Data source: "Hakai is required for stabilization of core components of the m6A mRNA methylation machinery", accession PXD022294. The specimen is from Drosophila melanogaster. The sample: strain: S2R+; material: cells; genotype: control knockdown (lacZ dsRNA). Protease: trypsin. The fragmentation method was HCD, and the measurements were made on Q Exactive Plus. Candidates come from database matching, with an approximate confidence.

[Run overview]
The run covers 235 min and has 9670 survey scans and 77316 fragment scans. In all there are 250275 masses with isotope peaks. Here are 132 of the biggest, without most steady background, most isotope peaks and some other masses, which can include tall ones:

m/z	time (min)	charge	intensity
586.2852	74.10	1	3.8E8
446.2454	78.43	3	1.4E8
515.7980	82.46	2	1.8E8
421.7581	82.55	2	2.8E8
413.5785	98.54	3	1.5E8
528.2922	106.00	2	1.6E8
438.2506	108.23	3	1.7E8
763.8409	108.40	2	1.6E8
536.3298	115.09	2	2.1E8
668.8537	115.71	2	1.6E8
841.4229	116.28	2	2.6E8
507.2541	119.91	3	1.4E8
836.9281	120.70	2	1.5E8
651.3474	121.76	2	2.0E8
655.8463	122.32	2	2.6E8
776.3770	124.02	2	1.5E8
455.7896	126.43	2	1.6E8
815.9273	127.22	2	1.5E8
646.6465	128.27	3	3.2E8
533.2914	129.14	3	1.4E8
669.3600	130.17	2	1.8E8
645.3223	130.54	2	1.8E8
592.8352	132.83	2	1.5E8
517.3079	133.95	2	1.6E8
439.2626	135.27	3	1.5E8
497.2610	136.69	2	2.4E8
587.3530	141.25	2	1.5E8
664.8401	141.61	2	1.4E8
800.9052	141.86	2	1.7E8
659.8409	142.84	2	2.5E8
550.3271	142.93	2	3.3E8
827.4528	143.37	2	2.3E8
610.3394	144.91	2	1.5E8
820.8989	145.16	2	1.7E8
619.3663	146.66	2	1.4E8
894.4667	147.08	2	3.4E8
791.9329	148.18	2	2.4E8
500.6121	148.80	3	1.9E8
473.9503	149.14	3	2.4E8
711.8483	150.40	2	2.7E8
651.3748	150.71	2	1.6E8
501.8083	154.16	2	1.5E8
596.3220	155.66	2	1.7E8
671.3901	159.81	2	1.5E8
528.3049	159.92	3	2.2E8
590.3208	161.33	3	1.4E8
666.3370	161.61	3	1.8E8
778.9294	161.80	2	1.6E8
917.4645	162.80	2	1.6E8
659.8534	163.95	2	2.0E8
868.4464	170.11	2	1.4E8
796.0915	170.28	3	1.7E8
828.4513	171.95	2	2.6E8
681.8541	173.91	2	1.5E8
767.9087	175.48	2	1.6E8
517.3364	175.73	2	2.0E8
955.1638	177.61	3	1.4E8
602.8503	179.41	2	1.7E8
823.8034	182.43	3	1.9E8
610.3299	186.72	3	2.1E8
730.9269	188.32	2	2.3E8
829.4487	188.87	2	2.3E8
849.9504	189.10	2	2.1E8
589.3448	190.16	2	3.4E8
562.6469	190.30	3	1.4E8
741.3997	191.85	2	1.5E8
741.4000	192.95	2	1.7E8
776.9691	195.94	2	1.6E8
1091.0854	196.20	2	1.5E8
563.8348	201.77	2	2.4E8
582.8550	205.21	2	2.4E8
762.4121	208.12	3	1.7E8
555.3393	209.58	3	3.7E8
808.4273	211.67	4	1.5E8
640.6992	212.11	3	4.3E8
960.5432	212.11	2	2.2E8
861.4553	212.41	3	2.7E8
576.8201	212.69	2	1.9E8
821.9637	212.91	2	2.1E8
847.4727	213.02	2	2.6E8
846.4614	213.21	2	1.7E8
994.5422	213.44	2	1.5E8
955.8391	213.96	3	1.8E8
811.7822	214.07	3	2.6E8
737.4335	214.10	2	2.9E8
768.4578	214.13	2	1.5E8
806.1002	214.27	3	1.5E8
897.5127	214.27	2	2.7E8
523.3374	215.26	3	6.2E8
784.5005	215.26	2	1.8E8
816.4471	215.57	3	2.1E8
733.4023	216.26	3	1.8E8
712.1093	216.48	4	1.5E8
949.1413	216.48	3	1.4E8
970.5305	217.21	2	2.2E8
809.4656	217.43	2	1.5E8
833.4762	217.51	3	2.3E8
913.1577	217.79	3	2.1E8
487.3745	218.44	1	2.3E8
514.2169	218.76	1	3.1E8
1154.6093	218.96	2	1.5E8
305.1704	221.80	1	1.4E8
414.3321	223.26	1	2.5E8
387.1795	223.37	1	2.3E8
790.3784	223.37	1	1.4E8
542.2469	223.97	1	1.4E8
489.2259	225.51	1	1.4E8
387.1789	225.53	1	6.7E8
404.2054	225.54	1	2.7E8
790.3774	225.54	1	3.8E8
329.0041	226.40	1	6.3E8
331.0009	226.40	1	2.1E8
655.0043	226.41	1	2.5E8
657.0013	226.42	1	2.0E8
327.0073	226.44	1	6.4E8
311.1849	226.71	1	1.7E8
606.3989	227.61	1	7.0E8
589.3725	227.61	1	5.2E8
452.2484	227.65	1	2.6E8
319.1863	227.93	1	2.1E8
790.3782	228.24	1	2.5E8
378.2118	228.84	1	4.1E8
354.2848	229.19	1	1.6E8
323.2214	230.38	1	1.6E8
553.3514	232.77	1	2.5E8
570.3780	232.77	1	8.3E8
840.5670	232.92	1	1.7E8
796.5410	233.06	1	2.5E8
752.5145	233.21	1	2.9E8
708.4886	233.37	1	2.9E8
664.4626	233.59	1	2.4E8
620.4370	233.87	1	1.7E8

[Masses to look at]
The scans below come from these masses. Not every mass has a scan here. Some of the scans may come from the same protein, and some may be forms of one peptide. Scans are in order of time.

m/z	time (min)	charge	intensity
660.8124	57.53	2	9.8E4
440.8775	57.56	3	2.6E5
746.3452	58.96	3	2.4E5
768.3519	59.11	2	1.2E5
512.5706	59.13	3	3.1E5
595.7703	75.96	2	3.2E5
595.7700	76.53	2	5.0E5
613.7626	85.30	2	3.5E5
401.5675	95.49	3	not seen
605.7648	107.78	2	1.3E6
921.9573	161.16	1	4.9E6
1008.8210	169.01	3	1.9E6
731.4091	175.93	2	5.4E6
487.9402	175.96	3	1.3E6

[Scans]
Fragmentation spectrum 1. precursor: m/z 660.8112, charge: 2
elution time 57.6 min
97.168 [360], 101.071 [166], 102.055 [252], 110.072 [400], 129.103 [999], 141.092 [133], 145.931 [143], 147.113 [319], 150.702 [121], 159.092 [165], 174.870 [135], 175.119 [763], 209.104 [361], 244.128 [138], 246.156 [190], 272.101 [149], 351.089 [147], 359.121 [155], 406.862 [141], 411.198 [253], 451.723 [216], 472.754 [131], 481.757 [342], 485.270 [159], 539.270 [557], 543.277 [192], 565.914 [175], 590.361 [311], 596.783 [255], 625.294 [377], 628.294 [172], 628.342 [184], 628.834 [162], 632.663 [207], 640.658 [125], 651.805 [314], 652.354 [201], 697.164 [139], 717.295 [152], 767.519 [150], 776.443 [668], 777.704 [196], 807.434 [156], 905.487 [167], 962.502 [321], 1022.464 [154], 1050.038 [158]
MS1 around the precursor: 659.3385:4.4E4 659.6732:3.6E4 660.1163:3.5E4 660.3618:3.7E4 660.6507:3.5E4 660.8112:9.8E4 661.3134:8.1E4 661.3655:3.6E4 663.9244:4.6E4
Candidates, best first:
* AGDDGEWTSVKR, high, 99%
Protein: Eukaryotic translation initiation factor 3 subunit A (eIF3a, Q9VN25)
Marked peaks: 101.071 -> a2+, 102.055 -> imm. E, 159.092 -> imm. W, 175.119 -> y1+, 359.121 -> b4+, 472.754 -> y8-H2O++, 481.757 -> y8++, 539.270 -> y9++, 590.361 -> y5+, 596.783 -> y10++, 625.294 -> y11++, 651.805 -> precursor-H2O++, 776.443 -> y6+, 905.487 -> y7+, 962.502 -> y8+

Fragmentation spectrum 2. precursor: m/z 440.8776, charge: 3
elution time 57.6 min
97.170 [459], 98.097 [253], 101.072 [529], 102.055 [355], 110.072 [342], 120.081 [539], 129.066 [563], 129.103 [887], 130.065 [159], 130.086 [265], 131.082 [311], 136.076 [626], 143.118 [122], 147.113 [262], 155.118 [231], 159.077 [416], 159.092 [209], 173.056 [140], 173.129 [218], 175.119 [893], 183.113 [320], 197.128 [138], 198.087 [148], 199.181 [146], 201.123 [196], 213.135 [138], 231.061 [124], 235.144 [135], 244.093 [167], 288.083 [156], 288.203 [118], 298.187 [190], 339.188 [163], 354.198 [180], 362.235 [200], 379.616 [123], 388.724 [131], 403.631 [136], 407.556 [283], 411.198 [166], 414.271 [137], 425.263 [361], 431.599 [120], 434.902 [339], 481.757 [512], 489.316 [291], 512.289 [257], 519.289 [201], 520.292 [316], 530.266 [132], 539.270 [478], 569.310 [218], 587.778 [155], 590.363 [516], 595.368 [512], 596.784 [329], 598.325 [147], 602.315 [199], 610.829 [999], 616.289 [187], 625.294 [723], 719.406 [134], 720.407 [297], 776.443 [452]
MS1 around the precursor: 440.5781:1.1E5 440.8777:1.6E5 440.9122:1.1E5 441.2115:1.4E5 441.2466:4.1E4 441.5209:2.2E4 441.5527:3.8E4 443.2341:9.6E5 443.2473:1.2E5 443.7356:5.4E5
Same neutral mass as scan 1, at another charge and at about the same time. The peaks in common include that scan's y1+, y5+, y6+, y8++, y9++, y10++ and y11++.
Candidates, best first:
* AGDDGEWTSVKR, high, 99%
Protein: Eukaryotic translation initiation factor 3 subunit A (eIF3a, Q9VN25)
Marked peaks: 101.072 -> a2+, 102.055 -> imm. E, 129.066 -> b2+, 159.092 -> imm. W, 175.119 -> y1+, 244.093 -> b3+, 288.083 -> internal-GDD, 388.724 -> y6++, 481.757 -> y8++, 489.316 -> y4+, 530.266 -> y9-H2O++, 539.270 -> y9++, 587.778 -> y10-H2O++, 590.363 -> y5+, 596.784 -> y10++, 616.289 -> y11-H2O++, 625.294 -> y11++, 776.443 -> y6+

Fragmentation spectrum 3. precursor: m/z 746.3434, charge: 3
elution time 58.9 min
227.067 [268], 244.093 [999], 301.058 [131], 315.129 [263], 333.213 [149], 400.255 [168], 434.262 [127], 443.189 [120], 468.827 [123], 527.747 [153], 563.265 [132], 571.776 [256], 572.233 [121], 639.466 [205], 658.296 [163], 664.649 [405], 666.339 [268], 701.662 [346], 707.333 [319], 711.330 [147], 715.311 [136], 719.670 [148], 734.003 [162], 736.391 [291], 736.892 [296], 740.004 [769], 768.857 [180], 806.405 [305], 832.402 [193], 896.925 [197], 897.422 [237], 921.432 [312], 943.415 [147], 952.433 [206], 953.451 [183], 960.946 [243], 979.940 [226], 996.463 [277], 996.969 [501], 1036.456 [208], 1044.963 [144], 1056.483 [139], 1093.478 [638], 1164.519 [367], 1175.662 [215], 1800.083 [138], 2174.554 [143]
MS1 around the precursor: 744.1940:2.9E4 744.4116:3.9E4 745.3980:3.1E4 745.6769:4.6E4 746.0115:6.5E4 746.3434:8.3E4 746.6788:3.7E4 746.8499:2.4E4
Candidates, best first:
* DQAQEKENKAGDDGEWTSVK via the M+2 peak, high, 99%
Protein: Eukaryotic translation initiation factor 3 subunit A (eIF3a, Q9VN25)
Marked peaks: 227.067 -> b2-NH3+, 244.093 -> b2+, 315.129 -> b3+, 333.213 -> y3+, 434.262 -> y4+, 443.189 -> b4+, 527.747 -> b9-NH3++, 563.265 -> b10-NH3++, 571.776 -> b10++, 572.233 -> b5+, 664.649 -> y18+++, 707.333 -> y19+++, 715.311 -> b13++, 740.004 -> precursor-NH3+++, 806.405 -> y7+, 832.402 -> y15++, 896.925 -> y16++, 897.422 -> y16++ 13C, 921.432 -> y8+, 943.415 -> b8+, 952.433 -> y17-NH3++, 960.946 -> y17++, 996.463 -> y18++, 996.969 -> y18++ 13C, 1036.456 -> y9+, 1044.963 -> b19++, 1093.478 -> y10+, 1164.519 -> y11+

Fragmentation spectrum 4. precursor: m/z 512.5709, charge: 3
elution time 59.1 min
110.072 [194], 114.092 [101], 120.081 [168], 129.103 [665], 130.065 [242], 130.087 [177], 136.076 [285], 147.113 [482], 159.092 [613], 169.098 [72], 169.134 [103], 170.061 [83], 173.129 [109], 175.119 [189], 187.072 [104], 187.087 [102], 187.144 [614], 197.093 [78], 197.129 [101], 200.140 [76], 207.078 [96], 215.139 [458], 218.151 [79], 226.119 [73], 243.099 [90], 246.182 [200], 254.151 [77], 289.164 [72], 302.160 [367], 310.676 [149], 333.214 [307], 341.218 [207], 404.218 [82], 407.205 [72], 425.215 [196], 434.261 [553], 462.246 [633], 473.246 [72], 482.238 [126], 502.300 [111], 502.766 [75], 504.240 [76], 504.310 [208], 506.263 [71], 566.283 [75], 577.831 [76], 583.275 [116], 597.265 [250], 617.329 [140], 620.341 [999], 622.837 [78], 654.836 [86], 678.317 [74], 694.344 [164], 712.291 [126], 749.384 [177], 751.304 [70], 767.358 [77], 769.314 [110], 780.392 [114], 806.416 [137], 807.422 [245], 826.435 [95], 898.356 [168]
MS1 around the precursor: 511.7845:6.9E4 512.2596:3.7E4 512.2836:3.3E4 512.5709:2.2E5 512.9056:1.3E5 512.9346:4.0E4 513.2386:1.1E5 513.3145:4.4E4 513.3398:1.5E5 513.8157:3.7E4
Candidates, best first:
* ENKAGDDGEWTSVK, high, 99%
Protein: Eukaryotic translation initiation factor 3 subunit A (eIF3a, Q9VN25)
Marked peaks: 129.103 -> y1-H2O+, 130.087 -> y1-NH3+, 147.113 -> y1+, 159.092 -> imm. W, 187.072 -> internal-GE, 200.140 -> internal-KA, 246.182 -> y2+, 302.160 -> y5-NH3++, 310.676 -> y5++, 333.214 -> y3+, 425.215 -> b4-H2O+, 434.261 -> y4+, 482.238 -> b5-H2O+, 597.265 -> b6-H2O+, 620.341 -> y5+, 712.291 -> b7-H2O+, 749.384 -> y6+, 769.314 -> b8-H2O+, 898.356 -> b9-H2O+

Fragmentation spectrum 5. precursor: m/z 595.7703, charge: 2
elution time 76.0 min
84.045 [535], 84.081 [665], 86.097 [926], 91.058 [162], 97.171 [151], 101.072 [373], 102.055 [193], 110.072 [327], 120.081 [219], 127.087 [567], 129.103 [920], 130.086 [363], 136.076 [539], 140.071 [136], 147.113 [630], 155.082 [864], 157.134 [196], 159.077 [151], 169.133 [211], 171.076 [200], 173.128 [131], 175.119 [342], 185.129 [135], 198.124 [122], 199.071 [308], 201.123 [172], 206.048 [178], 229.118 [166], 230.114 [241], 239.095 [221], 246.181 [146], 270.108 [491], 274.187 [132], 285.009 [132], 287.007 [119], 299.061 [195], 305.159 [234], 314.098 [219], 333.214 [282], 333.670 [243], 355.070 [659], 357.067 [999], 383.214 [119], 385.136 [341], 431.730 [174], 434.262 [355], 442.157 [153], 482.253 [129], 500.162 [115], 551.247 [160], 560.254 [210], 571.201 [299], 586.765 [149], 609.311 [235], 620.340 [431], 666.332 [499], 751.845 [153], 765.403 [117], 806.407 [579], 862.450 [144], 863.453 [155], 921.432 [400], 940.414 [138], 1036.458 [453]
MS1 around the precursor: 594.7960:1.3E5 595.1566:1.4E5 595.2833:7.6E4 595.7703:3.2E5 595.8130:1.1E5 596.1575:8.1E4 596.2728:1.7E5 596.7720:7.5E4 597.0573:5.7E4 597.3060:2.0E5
Compared with scan 4, this peptide measures about 345.16 Da lighter. The peaks in common include that scan's y1+, y2+, y3+, y4+ and y5+.
Candidates, best first:
* (+26.02)-AGDDGEWTSVK, fairly high, 90%
Protein: Eukaryotic translation initiation factor 3 subunit A (eIF3a, Q9VN25)
Marked peaks: 84.045 -> imm. E-H2O, 84.081 -> imm. K-NH3, 102.055 -> imm. E, 127.087 -> a2+, 129.103 -> y1-H2O+, 130.086 -> y1-NH3+, 147.113 -> y1+, 155.082 -> b2+, 246.181 -> y2+, 270.108 -> b3+, 333.214 -> y3+, 385.136 -> b4+, 434.262 -> y4+, 442.157 -> b5+, 571.201 -> b6+, 586.765 -> precursor-H2O++, 620.340 -> y5+, 806.407 -> y7+, 921.432 -> y8+, 1036.458 -> y9+

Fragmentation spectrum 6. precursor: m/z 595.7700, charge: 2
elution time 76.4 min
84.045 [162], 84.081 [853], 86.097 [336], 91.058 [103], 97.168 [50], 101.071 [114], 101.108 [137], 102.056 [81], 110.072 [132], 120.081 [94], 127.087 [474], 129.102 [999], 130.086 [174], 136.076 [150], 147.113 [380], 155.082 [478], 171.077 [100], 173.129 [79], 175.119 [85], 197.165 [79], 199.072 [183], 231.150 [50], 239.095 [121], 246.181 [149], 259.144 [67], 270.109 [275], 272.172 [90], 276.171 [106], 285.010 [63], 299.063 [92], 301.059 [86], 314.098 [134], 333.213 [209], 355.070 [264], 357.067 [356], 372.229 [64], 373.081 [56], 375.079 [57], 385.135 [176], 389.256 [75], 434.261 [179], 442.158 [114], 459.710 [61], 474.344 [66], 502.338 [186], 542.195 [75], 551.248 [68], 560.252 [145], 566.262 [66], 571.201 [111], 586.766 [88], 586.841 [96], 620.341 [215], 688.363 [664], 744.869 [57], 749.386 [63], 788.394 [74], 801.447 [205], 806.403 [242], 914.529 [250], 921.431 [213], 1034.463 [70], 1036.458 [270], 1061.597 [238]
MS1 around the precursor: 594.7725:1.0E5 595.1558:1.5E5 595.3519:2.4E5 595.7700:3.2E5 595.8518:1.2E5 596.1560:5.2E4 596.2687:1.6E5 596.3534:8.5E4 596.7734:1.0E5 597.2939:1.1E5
Same precursor as scan 5 and at about the same time. Recurring here: that scan's y1+, y2+, y3+, y4+, y5+, y7+, y8+ and y9+.
Candidates, best first:
* (+26.02)-AGDDGEWTSVK, fairly high, 90%
Protein: Eukaryotic translation initiation factor 3 subunit A (eIF3a, Q9VN25)
Marked peaks: 84.045 -> imm. E-H2O, 84.081 -> imm. K-NH3, 101.108 -> imm. K, 102.056 -> imm. E, 127.087 -> a2+, 129.102 -> y1-H2O+, 130.086 -> y1-NH3+, 147.113 -> y1+, 155.082 -> b2+, 246.181 -> y2+, 270.109 -> b3+, 333.213 -> y3+, 385.135 -> b4+, 434.261 -> y4+, 442.158 -> b5+, 571.201 -> b6+, 586.766 -> precursor-H2O++, 620.341 -> y5+, 749.386 -> y6+, 788.394 -> y7-H2O+, 806.403 -> y7+, 921.431 -> y8+, 1036.458 -> y9+

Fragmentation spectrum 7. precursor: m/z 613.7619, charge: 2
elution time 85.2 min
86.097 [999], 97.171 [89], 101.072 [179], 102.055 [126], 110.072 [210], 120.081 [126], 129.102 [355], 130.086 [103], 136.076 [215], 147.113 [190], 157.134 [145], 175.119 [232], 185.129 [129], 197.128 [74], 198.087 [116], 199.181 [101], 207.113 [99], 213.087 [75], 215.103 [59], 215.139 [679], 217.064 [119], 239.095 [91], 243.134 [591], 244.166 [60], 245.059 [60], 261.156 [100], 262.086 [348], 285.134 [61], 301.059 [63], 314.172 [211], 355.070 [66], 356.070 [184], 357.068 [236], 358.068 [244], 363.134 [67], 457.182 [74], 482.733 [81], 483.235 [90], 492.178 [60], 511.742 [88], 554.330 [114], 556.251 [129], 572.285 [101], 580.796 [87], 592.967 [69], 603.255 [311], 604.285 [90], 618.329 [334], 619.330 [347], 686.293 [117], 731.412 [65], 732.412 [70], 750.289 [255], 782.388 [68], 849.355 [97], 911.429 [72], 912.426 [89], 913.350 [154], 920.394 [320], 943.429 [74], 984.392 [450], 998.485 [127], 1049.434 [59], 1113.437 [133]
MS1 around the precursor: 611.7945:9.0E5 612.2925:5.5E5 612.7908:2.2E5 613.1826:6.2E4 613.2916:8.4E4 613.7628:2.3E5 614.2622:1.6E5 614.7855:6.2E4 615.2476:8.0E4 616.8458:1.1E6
Candidates, best first:
* LEAYM(+15.99)AC(+125.05)ER, high, 99%
Protein: LD26789p (Ranbp21, Q9VWE7)
Marked peaks: 86.097 -> imm. L/I, 102.055 -> imm. E, 136.076 -> imm. Y, 175.119 -> y1+, 215.139 -> a2+, 243.134 -> b2+, 314.172 -> b3+, 457.182 -> y6++, 603.255 -> y4+, 686.293 -> y5-CH4SO+, 750.289 -> y5+, 849.355 -> y6-CH4SO+, 913.350 -> y6+, 920.394 -> y7-CH4SO+, 984.392 -> y7+, 1049.434 -> y8-CH4SO+, 1113.437 -> y8+

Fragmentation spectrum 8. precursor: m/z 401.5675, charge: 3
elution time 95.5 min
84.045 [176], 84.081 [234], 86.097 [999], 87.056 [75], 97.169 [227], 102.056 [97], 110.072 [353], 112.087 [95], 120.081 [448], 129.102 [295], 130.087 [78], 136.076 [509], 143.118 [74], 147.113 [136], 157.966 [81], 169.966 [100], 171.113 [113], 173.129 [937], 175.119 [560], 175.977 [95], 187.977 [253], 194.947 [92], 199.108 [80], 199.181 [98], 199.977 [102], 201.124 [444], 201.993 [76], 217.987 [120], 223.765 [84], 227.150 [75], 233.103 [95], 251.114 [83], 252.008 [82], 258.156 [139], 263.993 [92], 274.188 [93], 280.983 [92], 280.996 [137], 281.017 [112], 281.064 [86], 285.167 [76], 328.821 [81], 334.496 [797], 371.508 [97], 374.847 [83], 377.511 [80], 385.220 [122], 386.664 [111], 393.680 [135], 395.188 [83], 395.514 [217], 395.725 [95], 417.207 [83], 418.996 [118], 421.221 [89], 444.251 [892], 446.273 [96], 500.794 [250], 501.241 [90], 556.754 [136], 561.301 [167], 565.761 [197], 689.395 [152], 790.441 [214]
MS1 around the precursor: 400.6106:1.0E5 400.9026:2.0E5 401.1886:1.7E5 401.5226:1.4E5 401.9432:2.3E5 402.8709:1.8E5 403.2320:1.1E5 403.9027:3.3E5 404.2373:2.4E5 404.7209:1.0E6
Candidates, best first:
* SLLPTKDALSR via the M+2 peak, fairly high, 90%
Protein: LD26789p (Ranbp21, Q9VWE7)
Marked peaks: 84.081 -> imm. K-NH3, 86.097 -> imm. L/I, 112.087 -> imm. R-NH3, 173.129 -> a2+, 175.119 -> y1+, 201.124 -> b2+, 395.725 -> y7++, 444.251 -> y8++, 446.273 -> y4+, 500.794 -> y9++, 561.301 -> y5+, 689.395 -> y6+, 790.441 -> y7+

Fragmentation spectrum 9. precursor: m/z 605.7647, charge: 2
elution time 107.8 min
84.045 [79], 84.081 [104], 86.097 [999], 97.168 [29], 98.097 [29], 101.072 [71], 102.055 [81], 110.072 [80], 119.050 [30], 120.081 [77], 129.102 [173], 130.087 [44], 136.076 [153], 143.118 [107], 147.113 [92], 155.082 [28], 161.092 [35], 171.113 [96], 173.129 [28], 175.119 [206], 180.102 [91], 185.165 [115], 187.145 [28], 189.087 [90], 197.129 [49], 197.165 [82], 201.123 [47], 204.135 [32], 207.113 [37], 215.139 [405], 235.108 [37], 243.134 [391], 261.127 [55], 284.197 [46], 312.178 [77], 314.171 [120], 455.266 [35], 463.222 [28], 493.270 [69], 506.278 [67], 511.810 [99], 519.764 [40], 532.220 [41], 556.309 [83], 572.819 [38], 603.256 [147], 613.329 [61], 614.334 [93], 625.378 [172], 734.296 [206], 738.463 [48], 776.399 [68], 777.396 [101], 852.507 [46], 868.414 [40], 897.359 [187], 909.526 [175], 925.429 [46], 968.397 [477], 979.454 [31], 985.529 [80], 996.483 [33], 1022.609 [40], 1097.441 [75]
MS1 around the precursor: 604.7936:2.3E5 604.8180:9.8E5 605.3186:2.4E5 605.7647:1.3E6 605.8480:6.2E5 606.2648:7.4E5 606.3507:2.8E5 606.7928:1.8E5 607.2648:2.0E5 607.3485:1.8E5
Compared with scan 7, this peptide measures about 15.99 Da lighter. Shared peaks include scan 7's b2+, b3+, y1+ and y4+. Moved by the same mass: scan 7's y5+ to 734.296, y6+ to 897.359, y7+ to 968.397, y8+ to 1097.441.
Candidates, best first:
* LEAYMAC(+125.05)ER, high, 99%
Protein: LD26789p (Ranbp21, Q9VWE7)
Marked peaks: 84.045 -> imm. E-H2O, 86.097 -> imm. L/I, 102.055 -> imm. E, 136.076 -> imm. Y, 175.119 -> y1+, 207.113 -> internal-AY-CO, 215.139 -> a2+, 235.108 -> internal-AY, 243.134 -> b2+, 314.171 -> b3+, 532.220 -> y3+, 603.256 -> y4+, 734.296 -> y5+, 897.359 -> y6+, 968.397 -> y7+, 1097.441 -> y8+

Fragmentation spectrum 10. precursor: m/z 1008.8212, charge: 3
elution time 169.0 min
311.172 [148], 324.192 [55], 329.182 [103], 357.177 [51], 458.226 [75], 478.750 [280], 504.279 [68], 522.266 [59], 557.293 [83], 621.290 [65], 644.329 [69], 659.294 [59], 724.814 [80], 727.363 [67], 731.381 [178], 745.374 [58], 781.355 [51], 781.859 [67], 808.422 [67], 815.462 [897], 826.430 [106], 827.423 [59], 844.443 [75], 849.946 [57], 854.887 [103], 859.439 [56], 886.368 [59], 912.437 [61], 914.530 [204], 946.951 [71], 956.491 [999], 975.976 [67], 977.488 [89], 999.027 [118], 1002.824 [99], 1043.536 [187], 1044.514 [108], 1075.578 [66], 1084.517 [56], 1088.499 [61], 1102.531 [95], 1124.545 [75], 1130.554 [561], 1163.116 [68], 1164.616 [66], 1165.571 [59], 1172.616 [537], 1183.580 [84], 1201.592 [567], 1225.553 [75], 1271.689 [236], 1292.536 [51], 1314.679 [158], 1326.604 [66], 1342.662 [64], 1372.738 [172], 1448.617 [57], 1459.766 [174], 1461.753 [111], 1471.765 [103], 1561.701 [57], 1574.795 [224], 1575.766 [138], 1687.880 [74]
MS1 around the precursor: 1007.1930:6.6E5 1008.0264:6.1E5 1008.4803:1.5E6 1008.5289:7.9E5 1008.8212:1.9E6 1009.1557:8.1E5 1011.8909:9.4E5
Candidates, best first:
* FKEESPM(+15.99)C(+125.05)AQVGLFLASSPQSNQQVR via the M+2 peak, fairly high, 90%
Protein: LD26789p (Ranbp21, Q9VWE7)
Marked peaks: 478.750 -> y8++, 522.266 -> y9++, 621.290 -> b5+, 724.814 -> b12++, 731.381 -> y6+, 781.355 -> b13++, 781.859 -> b13++ 13C, 854.887 -> b14++, 859.439 -> y7+, 946.951 -> b16++, 956.491 -> y8+, 1130.554 -> y10+, 1183.580 -> y11-H2O+, 1201.592 -> y11+, 1292.536 -> b10+, 1314.679 -> y12+, 1448.617 -> b12+, 1461.753 -> y13+, 1561.701 -> b13+

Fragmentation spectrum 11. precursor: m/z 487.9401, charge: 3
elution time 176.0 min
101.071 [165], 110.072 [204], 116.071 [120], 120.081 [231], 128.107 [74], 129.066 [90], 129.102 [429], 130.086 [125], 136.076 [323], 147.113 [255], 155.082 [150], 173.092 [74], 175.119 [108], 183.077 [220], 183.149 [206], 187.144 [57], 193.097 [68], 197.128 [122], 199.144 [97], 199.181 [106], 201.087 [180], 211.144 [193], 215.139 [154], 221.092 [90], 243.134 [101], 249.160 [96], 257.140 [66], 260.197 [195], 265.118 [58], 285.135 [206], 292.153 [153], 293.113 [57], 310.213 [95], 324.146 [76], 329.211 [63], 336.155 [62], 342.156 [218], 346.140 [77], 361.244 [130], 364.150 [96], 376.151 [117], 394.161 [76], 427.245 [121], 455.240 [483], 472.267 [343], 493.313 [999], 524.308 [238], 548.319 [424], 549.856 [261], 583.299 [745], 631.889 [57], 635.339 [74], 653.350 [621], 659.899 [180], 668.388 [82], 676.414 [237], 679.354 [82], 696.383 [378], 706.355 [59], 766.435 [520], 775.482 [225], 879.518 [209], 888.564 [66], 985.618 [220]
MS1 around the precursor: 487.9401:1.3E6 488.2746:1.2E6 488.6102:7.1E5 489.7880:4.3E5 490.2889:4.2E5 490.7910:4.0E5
Candidates, best first:
* HFGLQLIEYTIK, high, 99%
Protein: LD26789p (Ranbp21, Q9VWE7)
Marked peaks: 101.071 -> imm. Q, 110.072 -> imm. H, 120.081 -> imm. F, 129.102 -> y1-H2O+, 130.086 -> y1-NH3+, 136.076 -> imm. Y, 147.113 -> y1+, 187.144 -> internal-TI-CO, 197.128 -> internal-TI-H2O, 215.139 -> internal-TI, 243.134 -> internal-IE, 257.140 -> a2+, 260.197 -> y2+, 265.118 -> internal-YT, 285.135 -> b2+, 292.153 -> b5++, 293.113 -> internal-EY, 324.146 -> b3-H2O+, 342.156 -> b3+, 361.244 -> y3+, 376.151 -> internal-EYT-H2O, 394.161 -> internal-EYT, 427.245 -> a4+, 455.240 -> b4+, 524.308 -> y4+, 583.299 -> b5+, 635.339 -> y5-H2O+, 653.350 -> y5+, 668.388 -> a6+, 679.354 -> b6-NH3+, 696.383 -> b6+, 766.435 -> y6+, 879.518 -> y7+

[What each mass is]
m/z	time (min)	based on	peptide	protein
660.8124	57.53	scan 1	AGDDGEWTSVKR	eIF3a
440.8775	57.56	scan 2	AGDDGEWTSVKR	eIF3a
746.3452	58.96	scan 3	DQAQEKENKAGDDGEWTSVK via the M+2 peak	eIF3a
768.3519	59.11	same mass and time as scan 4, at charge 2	ENKAGDDGEWTSVK	eIF3a
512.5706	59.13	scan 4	ENKAGDDGEWTSVK	eIF3a
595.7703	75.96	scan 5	(+26.02)-AGDDGEWTSVK	eIF3a
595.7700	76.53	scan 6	(+26.02)-AGDDGEWTSVK	eIF3a
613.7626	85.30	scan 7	LEAYM(+15.99)AC(+125.05)ER	Ranbp21
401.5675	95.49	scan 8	SLLPTKDALSR via the M+2 peak	Ranbp21
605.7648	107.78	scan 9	LEAYMAC(+125.05)ER	Ranbp21
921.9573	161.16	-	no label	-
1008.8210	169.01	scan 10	FKEESPM(+15.99)C(+125.05)AQVGLFLASSPQSNQQVR via the M+2 peak	Ranbp21
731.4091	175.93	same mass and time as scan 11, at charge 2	HFGLQLIEYTIK	Ranbp21
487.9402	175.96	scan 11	HFGLQLIEYTIK	Ranbp21

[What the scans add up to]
- Scans 1, 2, 3, 4, 5 and 6: 4 peptides of Eukaryotic translation initiation factor 3 subunit A (eIF3a, Q9VN25). These scans cover residues 1119-1139 of its 1140 residues.
- Scans 7, 8, 9, 10 and 11: 4 peptides of LD26789p (Ranbp21, Q9VWE7). These scans cover residues 32-78 and 111-121 of its 1241 residues.